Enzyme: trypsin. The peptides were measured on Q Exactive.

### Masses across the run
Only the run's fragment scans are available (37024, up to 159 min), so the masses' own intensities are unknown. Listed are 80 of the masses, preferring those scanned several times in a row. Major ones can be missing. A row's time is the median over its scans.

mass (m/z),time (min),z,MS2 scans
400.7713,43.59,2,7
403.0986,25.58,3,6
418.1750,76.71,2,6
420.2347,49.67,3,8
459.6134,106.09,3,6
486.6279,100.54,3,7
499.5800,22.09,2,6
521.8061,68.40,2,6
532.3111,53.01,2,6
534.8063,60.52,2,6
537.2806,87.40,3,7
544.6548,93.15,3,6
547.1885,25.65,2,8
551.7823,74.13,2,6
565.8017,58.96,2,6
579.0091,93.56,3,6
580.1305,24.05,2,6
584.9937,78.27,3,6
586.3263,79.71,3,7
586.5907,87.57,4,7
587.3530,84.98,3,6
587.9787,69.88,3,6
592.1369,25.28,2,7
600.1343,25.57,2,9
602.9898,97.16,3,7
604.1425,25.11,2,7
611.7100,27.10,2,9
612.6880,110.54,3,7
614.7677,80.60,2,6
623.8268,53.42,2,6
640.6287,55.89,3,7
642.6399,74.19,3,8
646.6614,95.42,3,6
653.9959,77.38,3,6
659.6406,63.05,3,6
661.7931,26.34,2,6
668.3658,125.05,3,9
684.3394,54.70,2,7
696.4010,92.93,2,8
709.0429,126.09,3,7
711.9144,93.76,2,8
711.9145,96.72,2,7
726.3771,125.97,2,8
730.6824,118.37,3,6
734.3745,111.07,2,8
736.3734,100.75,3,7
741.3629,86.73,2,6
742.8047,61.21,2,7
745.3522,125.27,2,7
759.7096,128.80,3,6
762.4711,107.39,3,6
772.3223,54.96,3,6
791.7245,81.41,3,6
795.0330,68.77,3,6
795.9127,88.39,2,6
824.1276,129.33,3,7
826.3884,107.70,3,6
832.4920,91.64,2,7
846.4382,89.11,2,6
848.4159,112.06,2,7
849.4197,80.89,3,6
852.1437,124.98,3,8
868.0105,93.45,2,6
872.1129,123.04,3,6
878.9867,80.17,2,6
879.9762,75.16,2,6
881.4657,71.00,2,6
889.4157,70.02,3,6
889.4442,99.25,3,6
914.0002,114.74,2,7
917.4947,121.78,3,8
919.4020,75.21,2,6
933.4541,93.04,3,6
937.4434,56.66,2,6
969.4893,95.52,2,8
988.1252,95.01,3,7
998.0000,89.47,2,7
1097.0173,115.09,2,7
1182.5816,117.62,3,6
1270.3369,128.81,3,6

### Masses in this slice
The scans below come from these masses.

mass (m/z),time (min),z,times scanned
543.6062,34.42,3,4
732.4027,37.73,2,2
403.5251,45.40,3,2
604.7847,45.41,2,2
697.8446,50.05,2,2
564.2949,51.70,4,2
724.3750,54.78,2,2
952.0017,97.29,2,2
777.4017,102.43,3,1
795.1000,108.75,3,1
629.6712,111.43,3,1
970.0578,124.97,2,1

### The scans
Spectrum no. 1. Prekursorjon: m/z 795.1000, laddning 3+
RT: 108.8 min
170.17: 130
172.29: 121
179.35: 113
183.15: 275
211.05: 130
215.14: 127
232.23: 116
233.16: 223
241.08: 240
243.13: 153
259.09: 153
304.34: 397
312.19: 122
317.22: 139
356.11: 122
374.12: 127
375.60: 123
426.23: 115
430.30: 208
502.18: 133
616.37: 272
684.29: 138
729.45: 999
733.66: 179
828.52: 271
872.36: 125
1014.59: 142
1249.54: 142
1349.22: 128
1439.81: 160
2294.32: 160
Shortlist:
- QDEELSLKPITNWVIADLGIK via the M+1 peak: 0.50
- Q(deam)DEELSLKPITNWVIADLGIK: 0.25
- QDEELSLKPITN(deam)WVIADLGIK: 0.10
Either deamidation, or the instrument picked a heavier isotope.
Identified fragments for the first candidate: {"int IT": 215.14, "int EE-H2O": 241.08, "int EL": 243.13, "int EE": 259.09, "int PIT": 312.19, "y3": 317.22, "b3-NH3": 356.11, "int DEE": 374.12, "int PITN": 426.23, "y4": 430.30, "b4": 502.18, "y6": 616.37, "b6-H2O": 684.29, "y7": 729.45, "y8": 828.52, "y9": 1014.59, "y13": 1439.81}

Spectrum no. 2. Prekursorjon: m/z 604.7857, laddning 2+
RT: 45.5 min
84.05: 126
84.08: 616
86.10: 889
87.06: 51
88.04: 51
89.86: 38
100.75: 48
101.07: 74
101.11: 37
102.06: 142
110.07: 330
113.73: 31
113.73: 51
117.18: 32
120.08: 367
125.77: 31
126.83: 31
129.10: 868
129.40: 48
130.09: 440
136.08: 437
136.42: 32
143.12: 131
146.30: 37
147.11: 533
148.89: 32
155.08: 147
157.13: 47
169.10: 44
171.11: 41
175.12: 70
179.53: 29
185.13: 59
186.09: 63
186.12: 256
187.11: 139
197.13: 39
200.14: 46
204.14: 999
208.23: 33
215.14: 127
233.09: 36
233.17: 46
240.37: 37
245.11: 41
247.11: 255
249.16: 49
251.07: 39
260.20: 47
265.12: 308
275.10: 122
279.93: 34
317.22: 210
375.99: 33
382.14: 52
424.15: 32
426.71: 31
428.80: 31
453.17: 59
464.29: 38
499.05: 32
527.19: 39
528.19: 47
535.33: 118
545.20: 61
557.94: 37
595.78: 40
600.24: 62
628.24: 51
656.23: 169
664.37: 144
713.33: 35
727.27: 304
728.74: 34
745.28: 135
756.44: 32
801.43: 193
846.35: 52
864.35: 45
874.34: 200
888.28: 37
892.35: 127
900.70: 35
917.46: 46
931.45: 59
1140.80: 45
Shortlist:
- EYDHEAFLGK: 0.99
Identified fragments: {"imm E-H2O": 84.05, "imm K-NH3": 84.08, "imm L/I": 86.10, "imm D": 88.04, "imm K": 101.11, "a1": 102.06, "imm H": 110.07, "imm F": 120.08, "y1-H2O": 129.10, "y1-NH3": 130.09, "imm Y": 136.08, "int LG-CO": 143.12, "y1": 147.11, "int LG": 171.11, "y2-H2O": 186.12, "y2-NH3": 187.11, "y2": 204.14, "a2": 265.12, "b2-H2O": 275.10, "y3": 317.22, "int DHE": 382.14, "int DHEA": 453.17, "y4": 464.29, "b4-H2O": 527.19, "y5": 535.33, "b4": 545.20, "parent-H2O(2+)": 595.78, "b5-H2O": 656.23, "y6": 664.37, "b6-H2O": 727.27, "b6": 745.28, "y7": 801.43, "a7": 864.35, "b7-H2O": 874.34, "b7": 892.35}

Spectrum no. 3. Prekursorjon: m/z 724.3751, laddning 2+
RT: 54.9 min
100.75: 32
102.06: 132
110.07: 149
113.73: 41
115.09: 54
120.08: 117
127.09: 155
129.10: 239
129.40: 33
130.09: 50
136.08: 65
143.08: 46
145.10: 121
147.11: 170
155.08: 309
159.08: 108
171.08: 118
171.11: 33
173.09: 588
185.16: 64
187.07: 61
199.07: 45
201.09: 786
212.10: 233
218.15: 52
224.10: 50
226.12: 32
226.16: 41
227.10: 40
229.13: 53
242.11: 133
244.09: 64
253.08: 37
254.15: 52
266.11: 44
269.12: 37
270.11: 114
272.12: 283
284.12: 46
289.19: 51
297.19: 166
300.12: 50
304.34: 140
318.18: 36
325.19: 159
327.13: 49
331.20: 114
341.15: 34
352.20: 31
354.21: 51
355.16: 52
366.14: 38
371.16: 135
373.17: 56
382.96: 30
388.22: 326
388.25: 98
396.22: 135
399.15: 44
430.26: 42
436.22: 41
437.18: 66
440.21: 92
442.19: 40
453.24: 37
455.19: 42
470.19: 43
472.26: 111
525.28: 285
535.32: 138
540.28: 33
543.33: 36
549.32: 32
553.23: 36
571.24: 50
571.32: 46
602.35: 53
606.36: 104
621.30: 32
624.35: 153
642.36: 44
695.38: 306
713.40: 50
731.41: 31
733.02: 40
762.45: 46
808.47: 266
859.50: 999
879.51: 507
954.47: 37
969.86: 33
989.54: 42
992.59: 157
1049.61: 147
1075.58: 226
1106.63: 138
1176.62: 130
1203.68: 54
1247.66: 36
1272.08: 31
Shortlist:
- AEATSEPGVAFVAAK: 0.99
Identified fragments: {"imm E": 102.06, "imm F": 120.08, "y1-H2O": 129.10, "y1-NH3": 130.09, "y1": 147.11, "a2": 173.09, "b2": 201.09, "y2": 218.15, "int PGV": 254.15, "int EPG-H2O": 266.11, "b3": 272.12, "int EPG": 284.12, "y3": 289.19, "int VAF": 318.18, "int PGVA": 325.19, "b4-H2O": 355.16, "int SEPG": 371.16, "b4": 373.17, "y4": 388.25, "y9(2+)": 430.26, "b5-H2O": 442.19, "int PGVAF": 472.26, "y5": 535.32, "b6-H2O": 571.24, "int PGVAFV": 571.32, "y6": 606.36, "y8": 762.45, "y9": 859.50, "y11": 1075.58, "y12": 1176.62, "y13": 1247.66}

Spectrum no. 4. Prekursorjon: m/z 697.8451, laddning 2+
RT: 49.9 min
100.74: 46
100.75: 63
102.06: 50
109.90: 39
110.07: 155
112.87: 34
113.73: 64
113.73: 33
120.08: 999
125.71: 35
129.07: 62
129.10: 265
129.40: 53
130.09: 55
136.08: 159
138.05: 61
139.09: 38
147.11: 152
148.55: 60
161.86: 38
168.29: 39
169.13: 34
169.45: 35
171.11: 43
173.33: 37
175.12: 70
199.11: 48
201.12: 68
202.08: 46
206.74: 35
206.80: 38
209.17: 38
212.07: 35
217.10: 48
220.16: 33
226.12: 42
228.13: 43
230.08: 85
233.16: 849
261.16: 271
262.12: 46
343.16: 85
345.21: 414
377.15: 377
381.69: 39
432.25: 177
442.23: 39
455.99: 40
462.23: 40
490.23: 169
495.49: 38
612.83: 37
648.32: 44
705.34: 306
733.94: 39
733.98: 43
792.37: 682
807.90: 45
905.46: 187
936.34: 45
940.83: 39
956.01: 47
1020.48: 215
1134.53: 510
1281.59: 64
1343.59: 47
Shortlist:
- IFNDLSGSESPTK: 0.99
Identified fragments: {"imm E": 102.06, "imm F": 120.08, "y1-H2O": 129.10, "y1-NH3": 130.09, "y1": 147.11, "int PT-CO": 171.11, "int PT": 199.11, "int LS": 201.12, "int ND-CO": 202.08, "int ND": 230.08, "a2": 233.16, "b2": 261.16, "int FN": 262.12, "int NDL": 343.16, "y3": 345.21, "int FND": 377.15, "y4": 432.25, "a4": 462.23, "b4": 490.23, "y6": 648.32, "y7": 705.34, "y8": 792.37, "y9": 905.46, "y10": 1020.48, "y11": 1134.53, "y12": 1281.59}

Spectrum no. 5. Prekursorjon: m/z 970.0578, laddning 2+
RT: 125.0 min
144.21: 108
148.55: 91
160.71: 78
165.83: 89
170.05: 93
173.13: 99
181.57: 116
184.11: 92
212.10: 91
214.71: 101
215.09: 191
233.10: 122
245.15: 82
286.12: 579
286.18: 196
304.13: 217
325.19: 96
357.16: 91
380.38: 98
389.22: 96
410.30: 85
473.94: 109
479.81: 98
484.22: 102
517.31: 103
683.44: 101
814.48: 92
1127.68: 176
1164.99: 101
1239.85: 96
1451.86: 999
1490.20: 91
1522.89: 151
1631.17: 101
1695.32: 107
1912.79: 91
Shortlist:
- MTAIAPNLTVLIGELVGAR: 0.90
Identified fragments: {"int PN": 212.10, "b2-H2O": 215.09, "b2": 233.10, "b3-H2O": 286.12, "int TAI": 286.18, "b3": 304.13, "int PNL": 325.19, "y8": 814.48, "y11": 1127.68, "y14": 1451.86, "y15": 1522.89}

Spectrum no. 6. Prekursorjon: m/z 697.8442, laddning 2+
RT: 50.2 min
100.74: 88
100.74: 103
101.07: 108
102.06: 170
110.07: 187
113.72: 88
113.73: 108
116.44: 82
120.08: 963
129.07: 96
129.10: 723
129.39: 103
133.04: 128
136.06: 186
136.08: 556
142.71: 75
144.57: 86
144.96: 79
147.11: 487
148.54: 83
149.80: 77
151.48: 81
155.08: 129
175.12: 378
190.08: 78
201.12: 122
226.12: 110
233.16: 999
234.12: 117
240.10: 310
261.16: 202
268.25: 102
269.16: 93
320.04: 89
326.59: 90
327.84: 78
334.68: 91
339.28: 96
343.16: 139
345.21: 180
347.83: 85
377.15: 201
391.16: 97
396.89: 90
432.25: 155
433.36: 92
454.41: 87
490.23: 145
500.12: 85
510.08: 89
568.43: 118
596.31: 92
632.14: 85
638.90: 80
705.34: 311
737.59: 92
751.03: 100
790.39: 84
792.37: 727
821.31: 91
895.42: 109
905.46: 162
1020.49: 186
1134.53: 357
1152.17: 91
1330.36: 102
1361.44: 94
The same precursor as scan 4 and at about the same time. Shared peaks include that scan's y1, y3, y4, y7, y8, y9, y10 and y11.
Shortlist:
- IFNDLSGSESPTK: 0.99
Identified fragments: {"imm E": 102.06, "imm F": 120.08, "y1-H2O": 129.10, "y1": 147.11, "int LS": 201.12, "a2": 233.16, "b2": 261.16, "int NDL": 343.16, "y3": 345.21, "int FND": 377.15, "y4": 432.25, "b4": 490.23, "y7": 705.34, "y8": 792.37, "y9": 905.46, "y10": 1020.49, "y11": 1134.53}

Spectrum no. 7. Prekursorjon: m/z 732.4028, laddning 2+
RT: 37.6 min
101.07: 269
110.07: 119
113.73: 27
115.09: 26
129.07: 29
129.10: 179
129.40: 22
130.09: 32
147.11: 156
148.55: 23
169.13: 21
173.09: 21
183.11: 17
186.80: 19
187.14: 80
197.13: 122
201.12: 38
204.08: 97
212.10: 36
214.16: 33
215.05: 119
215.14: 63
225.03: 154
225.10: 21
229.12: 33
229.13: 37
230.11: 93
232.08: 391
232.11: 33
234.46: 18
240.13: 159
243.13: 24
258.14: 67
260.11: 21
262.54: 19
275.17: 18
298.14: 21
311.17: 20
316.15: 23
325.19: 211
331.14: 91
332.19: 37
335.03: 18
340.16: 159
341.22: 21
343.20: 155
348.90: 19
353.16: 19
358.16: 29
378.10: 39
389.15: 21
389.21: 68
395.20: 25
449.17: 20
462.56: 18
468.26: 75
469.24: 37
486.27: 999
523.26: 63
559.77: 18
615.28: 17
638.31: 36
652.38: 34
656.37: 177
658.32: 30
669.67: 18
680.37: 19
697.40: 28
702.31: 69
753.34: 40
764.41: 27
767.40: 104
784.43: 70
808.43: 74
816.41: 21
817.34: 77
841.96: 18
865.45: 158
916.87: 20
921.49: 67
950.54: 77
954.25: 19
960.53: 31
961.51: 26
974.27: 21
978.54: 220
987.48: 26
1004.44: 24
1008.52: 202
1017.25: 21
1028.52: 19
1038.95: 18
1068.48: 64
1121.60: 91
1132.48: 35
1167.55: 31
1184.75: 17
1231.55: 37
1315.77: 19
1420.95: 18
Shortlist:
- LTQISHQGIPGGQK: 0.99
Identified fragments: {"imm Q": 101.07, "imm H": 110.07, "y1-H2O": 129.10, "y1-NH3": 130.09, "y1": 147.11, "int IS-H2O": 183.11, "a2": 187.14, "b2-H2O": 197.13, "int IS": 201.12, "int PGG": 212.10, "b2": 215.14, "int SH": 225.10, "int TQ": 230.11, "y2-NH3": 258.14, "y2": 275.17, "b3-H2O": 325.19, "y3": 332.19, "int PGGQ": 340.16, "b3": 343.20, "int SHQ": 353.16, "y4": 389.21, "y5-NH3": 469.24, "y5": 486.27, "a6": 652.38, "y7": 656.37, "b6": 680.37, "y8-NH3": 767.40, "y8": 784.43, "b7": 808.43, "b8": 865.45, "y9": 921.49, "a9": 950.54, "b9-H2O": 960.53, "b9-NH3": 961.51, "b9": 978.54, "y10": 1008.52, "y11": 1121.60}

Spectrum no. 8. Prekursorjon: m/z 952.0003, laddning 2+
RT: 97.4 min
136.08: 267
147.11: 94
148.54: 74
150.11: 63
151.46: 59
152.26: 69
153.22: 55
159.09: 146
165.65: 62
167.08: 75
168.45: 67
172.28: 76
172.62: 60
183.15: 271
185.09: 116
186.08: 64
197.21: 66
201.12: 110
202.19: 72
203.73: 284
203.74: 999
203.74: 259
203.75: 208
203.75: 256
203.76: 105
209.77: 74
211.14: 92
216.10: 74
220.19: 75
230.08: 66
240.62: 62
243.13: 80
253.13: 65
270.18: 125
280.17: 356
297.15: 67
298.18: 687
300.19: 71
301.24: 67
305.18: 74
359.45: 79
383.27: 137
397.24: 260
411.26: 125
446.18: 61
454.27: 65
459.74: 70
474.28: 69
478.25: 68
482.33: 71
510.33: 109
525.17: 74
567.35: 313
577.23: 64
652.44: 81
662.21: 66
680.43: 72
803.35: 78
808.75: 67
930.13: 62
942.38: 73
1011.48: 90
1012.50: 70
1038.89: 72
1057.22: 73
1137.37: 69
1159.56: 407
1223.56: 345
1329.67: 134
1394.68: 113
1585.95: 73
Shortlist:
- LPSLVGLPDSLDM(ox)MLTGK: 0.50
- LPSLVGLPDSLDMM(ox)LTGK: 0.45
The site of the modification is ambiguous.
Identified fragments for the first candidate: {"y1": 147.11, "a2": 183.15, "b2": 211.14, "a3": 270.18, "b3-H2O": 280.17, "b3": 298.18, "int SLV": 300.19, "y3": 305.18, "a4": 383.27, "int PSLV": 397.24, "b4": 411.26, "int PSLVG": 454.27, "a5": 482.33, "b5": 510.33, "b6": 567.35, "a7": 652.44, "b7": 680.43, "y9": 1011.48, "y11-CH4SO": 1159.56, "y11": 1223.56, "y13-CH4SO": 1329.67}

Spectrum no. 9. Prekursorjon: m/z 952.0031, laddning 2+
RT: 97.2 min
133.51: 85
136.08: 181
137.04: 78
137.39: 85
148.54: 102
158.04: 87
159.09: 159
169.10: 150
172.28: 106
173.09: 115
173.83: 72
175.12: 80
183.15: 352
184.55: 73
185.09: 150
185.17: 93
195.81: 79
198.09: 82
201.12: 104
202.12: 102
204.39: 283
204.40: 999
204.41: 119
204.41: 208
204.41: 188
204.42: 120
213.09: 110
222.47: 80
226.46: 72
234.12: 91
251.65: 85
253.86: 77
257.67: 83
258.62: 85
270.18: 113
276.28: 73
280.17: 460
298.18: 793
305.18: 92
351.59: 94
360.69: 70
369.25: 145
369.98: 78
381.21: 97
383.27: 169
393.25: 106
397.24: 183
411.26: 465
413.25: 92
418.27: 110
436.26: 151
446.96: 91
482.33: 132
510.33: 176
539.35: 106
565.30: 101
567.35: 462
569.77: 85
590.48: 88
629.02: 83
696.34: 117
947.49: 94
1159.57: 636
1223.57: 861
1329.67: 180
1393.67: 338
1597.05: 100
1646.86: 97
Shortlist:
- LPSLVGLPDSLDMM(ox)LTGK: 0.90
- LPSLVGLPDSLDM(ox)MLTGK: 0.05
The site of the modification is ambiguous.
Identified fragments for the first candidate: {"a2": 183.15, "a3": 270.18, "b3-H2O": 280.17, "b3": 298.18, "y3": 305.18, "a4": 383.27, "b4-H2O": 393.25, "int PSLV": 397.24, "b4": 411.26, "y4": 418.27, "a5": 482.33, "b5": 510.33, "a6": 539.35, "y5": 565.30, "b6": 567.35, "y6": 696.34, "y9-CH4SO": 947.49, "y11-CH4SO": 1159.57, "y11": 1223.57, "y13-CH4SO": 1329.67, "y13": 1393.67}

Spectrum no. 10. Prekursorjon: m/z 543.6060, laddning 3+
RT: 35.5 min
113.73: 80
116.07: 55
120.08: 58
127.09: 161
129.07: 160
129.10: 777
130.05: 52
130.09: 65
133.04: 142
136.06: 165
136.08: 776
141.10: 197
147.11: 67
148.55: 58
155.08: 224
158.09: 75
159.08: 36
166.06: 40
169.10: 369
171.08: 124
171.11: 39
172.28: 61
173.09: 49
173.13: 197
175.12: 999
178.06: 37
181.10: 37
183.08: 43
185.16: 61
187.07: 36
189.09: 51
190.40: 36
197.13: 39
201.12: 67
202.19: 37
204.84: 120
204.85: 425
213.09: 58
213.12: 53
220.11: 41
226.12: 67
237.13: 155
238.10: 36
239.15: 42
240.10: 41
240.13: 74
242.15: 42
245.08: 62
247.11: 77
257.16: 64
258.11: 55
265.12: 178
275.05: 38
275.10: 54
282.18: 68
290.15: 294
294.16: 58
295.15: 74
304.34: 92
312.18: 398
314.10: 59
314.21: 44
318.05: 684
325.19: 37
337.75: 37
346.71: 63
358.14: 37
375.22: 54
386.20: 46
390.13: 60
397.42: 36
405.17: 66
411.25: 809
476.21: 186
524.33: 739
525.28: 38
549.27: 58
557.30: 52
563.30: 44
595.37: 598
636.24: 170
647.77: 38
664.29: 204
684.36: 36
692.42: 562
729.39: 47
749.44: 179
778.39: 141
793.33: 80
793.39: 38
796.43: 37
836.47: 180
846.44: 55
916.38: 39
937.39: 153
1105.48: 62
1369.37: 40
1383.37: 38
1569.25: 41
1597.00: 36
Shortlist:
- KQEYDESGPAIVHR: 0.99
Identified fragments: {"b2-H2O(2+)": 120.08, "int GP-CO": 127.09, "imm Y": 136.08, "int PA-CO": 141.10, "int GP": 155.08, "y1-NH3": 158.09, "int PA": 169.10, "y1": 175.12, "int GPA": 226.12, "int VH": 237.13, "b2-H2O": 239.15, "int QE-H2O": 240.10, "b2-NH3": 240.13, "int DE": 245.08, "b2": 257.16, "int QE": 258.11, "int PAI": 282.18, "y2-NH3": 295.15, "y2": 312.18, "y6(2+)": 346.71, "y7(2+)": 375.22, "b3": 386.20, "y3": 411.25, "y4": 524.33, "b4": 549.27, "y5": 595.37, "b5": 664.29, "y6": 692.42, "y7": 749.44, "b6": 793.33, "y8": 836.47, "b8": 937.39, "b10": 1105.48}

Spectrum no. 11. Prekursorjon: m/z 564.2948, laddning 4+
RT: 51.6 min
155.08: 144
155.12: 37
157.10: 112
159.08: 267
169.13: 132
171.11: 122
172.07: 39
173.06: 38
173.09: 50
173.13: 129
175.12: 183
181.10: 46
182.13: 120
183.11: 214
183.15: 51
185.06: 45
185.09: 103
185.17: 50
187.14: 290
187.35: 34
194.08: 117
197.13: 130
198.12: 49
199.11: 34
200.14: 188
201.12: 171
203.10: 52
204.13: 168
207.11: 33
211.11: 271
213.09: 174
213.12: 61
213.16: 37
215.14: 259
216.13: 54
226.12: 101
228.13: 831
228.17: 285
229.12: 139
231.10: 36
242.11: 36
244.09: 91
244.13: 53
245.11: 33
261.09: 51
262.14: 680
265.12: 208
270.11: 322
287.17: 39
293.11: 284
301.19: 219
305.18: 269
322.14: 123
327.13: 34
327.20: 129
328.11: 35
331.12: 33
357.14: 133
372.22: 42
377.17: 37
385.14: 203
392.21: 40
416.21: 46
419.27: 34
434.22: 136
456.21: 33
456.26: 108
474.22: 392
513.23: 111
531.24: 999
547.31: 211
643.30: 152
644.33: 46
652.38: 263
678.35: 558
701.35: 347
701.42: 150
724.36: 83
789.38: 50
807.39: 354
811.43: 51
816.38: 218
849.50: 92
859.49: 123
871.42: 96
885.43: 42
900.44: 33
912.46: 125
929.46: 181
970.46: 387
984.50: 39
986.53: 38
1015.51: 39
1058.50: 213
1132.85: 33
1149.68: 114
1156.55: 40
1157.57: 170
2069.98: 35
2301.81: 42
Shortlist:
- VQVKPSGDASKVEIDGLGPDDK: 0.99
Identified fragments: {"a2": 200.14, "b2-NH3": 211.11, "b2": 228.13, "int PSG": 242.11, "int GDA": 244.09, "y2-H2O": 244.13, "y2-NH3": 245.11, "y2": 262.14, "int GPD": 270.11, "int ASK": 287.17, "b3": 327.20, "int PDD": 328.11, "int SGDA": 331.12, "int PSGD": 357.14, "y3": 377.17, "int GPDD": 385.14, "y4-H2O": 456.21, "y4": 474.22, "y5-H2O": 513.23, "y5": 531.24, "y6": 644.33, "y7": 701.35, "b8": 811.43, "y8": 816.38, "y18(2+)": 900.44, "y9": 929.46, "y10": 1058.50, "y11": 1157.57}

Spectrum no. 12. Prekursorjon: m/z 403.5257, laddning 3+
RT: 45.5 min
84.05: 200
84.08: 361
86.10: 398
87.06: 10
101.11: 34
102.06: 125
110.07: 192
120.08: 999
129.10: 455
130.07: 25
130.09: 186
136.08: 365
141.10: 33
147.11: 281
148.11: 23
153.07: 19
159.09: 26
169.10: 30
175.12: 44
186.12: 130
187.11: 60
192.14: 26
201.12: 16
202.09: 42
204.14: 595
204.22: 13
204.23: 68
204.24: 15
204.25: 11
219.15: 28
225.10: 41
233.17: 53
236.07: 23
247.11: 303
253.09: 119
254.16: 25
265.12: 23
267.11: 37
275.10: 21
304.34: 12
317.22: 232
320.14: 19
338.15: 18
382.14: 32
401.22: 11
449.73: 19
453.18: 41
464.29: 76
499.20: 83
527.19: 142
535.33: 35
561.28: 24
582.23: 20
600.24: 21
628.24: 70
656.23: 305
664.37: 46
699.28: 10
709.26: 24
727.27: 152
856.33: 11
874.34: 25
Same neutral mass as scan 2, at another charge and at about the same time. Shared peaks include scan 2's y1, y2, y3, y4, y5 and y6.
Shortlist:
- EYDHEAFLGK: 0.99
Identified fragments: {"imm E-H2O": 84.05, "imm K-NH3": 84.08, "imm L/I": 86.10, "imm K": 101.11, "a1": 102.06, "imm H": 110.07, "imm F": 120.08, "y1-H2O": 129.10, "y1-NH3": 130.09, "imm Y": 136.08, "y1": 147.11, "y2-H2O": 186.12, "y2-NH3": 187.11, "y2": 204.14, "int DH-CO": 225.10, "int DH": 253.09, "a2": 265.12, "int HE": 267.11, "b2-H2O": 275.10, "y3": 317.22, "int HEA-H2O": 320.14, "int HEA": 338.15, "int DHE": 382.14, "y7(2+)": 401.22, "y8-H2O(2+)": 449.73, "int DHEA": 453.18, "y4": 464.29, "b4-H2O": 527.19, "y5": 535.33, "b5-H2O": 656.23, "y6": 664.37, "b6-H2O": 727.27, "b7-H2O": 874.34}

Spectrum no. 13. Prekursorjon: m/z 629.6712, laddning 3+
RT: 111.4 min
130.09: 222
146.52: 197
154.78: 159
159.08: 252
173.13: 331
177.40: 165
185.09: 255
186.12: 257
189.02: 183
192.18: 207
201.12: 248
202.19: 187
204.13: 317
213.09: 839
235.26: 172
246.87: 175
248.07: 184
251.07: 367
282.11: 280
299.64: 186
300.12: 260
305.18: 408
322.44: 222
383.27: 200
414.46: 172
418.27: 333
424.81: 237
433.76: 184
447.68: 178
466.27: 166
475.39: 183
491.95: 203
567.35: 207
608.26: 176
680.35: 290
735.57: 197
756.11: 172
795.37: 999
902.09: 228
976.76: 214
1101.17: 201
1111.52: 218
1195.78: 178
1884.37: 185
Against scan 9, this peptide measures about 16.00 Da lighter. Shared peaks include that scan's b6, y3 and y4. Moved by the same mass: scan 9's y6 to 680.35.
Shortlist:
- LPSLVGLPDSLDMMLTGK: 0.90
Identified fragments: {"y1-NH3": 130.09, "y2-H2O": 186.12, "y4-NH3(2+)": 201.12, "y2": 204.13, "int PDS-H2O": 282.11, "int PDS": 300.12, "y3": 305.18, "int LVGL": 383.27, "y4": 418.27, "b6": 567.35, "y6": 680.35, "y7": 795.37}

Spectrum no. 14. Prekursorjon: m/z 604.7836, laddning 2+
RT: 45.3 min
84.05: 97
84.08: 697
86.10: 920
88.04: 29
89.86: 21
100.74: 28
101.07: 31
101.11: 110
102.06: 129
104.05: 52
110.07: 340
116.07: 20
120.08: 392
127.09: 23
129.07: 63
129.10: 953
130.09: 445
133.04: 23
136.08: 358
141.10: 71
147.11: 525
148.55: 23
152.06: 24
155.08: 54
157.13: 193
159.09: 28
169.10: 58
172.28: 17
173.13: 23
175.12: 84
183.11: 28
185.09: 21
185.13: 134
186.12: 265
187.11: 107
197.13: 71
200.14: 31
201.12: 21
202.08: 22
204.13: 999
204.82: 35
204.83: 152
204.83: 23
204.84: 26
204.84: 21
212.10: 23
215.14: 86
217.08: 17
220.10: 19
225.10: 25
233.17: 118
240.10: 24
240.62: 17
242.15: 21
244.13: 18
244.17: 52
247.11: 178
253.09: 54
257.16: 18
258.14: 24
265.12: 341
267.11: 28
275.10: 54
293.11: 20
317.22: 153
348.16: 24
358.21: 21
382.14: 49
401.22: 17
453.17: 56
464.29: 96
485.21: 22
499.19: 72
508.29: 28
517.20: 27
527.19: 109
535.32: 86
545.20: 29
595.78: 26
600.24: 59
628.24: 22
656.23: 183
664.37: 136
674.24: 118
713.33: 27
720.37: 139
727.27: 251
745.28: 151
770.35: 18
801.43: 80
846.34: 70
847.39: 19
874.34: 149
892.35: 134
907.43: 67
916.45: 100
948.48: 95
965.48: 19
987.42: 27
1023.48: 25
Same neutral mass as scan 12, in a different charge state and at about the same time. Shared peaks include scan 12's y1, y2, y3, y4, y5, y6 and y7(2+).
Shortlist:
- EYDHEAFLGK: 0.99
Identified fragments: {"imm E-H2O": 84.05, "imm K-NH3": 84.08, "imm L/I": 86.10, "imm D": 88.04, "imm K": 101.11, "a1": 102.06, "imm H": 110.07, "imm F": 120.08, "y1-H2O": 129.10, "y1-NH3": 130.09, "imm Y": 136.08, "y1": 147.11, "y2-H2O": 186.12, "y2-NH3": 187.11, "y2": 204.13, "int DH-CO": 225.10, "int DH": 253.09, "a2": 265.12, "int HE": 267.11, "b2-H2O": 275.10, "b2": 293.11, "y3": 317.22, "int EAF": 348.16, "int DHE": 382.14, "y7(2+)": 401.22, "int DHEA": 453.17, "y4": 464.29, "int HEAF": 485.21, "a4": 517.20, "b4-H2O": 527.19, "y5": 535.32, "b4": 545.20, "parent-H2O(2+)": 595.78, "b5-H2O": 656.23, "y6": 664.37, "b5": 674.24, "b6-H2O": 727.27, "b6": 745.28, "y7": 801.43, "b7-H2O": 874.34, "b7": 892.35, "y8": 916.45, "b8-H2O": 987.42}

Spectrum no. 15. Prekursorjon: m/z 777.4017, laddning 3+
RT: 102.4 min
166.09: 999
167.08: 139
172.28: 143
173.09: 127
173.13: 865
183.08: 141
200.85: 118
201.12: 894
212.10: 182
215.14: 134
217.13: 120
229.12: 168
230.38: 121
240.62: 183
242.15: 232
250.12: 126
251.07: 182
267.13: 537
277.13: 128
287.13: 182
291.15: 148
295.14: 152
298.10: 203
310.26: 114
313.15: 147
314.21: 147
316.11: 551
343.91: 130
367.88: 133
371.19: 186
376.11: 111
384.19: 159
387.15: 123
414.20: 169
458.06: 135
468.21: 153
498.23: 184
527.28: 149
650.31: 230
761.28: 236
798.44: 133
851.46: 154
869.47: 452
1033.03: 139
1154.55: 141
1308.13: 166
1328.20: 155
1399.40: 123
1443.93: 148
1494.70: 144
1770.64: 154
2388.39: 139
Shortlist: unidentified

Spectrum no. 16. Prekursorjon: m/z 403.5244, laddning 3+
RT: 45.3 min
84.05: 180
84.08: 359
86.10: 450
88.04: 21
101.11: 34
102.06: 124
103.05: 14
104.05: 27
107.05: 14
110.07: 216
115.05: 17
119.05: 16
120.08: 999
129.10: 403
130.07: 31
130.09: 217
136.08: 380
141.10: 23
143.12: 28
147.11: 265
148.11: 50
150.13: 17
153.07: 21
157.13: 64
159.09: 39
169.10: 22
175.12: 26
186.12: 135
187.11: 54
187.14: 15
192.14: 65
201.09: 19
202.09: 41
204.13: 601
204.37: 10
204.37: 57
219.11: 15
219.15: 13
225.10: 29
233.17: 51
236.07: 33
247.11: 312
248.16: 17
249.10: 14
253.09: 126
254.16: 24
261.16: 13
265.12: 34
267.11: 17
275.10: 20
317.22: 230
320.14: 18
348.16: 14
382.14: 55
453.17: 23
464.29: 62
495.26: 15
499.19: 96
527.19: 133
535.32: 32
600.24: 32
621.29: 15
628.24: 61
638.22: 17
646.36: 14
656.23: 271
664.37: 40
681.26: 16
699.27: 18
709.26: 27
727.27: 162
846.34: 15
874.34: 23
Same neutral mass as scan 14, at another charge and at about the same time. Recurring here: scan 14's y1, y2, y3, y4, y5 and y6.
Shortlist:
- EYDHEAFLGK: 0.99
Identified fragments: {"imm E-H2O": 84.05, "imm K-NH3": 84.08, "imm L/I": 86.10, "imm D": 88.04, "imm K": 101.11, "a1": 102.06, "imm H": 110.07, "imm F": 120.08, "y1-H2O": 129.10, "y1-NH3": 130.09, "imm Y": 136.08, "y1": 147.11, "y2-H2O": 186.12, "y2-NH3": 187.11, "int EA": 201.09, "y2": 204.13, "int AF": 219.11, "int DH-CO": 225.10, "int HE-H2O": 249.10, "int DH": 253.09, "a2": 265.12, "int HE": 267.11, "b2-H2O": 275.10, "y3": 317.22, "int EAF": 348.16, "int DHE": 382.14, "int DHEA": 453.17, "y4": 464.29, "b4-H2O": 527.19, "y5": 535.32, "y6-H2O": 646.36, "b5-H2O": 656.23, "y6": 664.37, "b6-H2O": 727.27, "b7-H2O": 874.34}

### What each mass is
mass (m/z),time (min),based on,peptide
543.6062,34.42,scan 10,KQEYDESGPAIVHR
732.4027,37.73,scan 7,LTQISHQGIPGGQK
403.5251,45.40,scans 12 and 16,EYDHEAFLGK
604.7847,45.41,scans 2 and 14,EYDHEAFLGK
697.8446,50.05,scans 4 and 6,IFNDLSGSESPTK
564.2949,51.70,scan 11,VQVKPSGDASKVEIDGLGPDDK
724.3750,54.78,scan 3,AEATSEPGVAFVAAK
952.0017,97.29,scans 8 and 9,LPSLVGLPDSLDMM(ox)LTGK (site uncertain)
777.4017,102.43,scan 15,unassigned
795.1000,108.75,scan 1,QDEELSLKPITNWVIADLGIK via the M+1 peak (uncertain)
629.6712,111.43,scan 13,LPSLVGLPDSLDMMLTGK
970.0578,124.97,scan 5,MTAIAPNLTVLIGELVGAR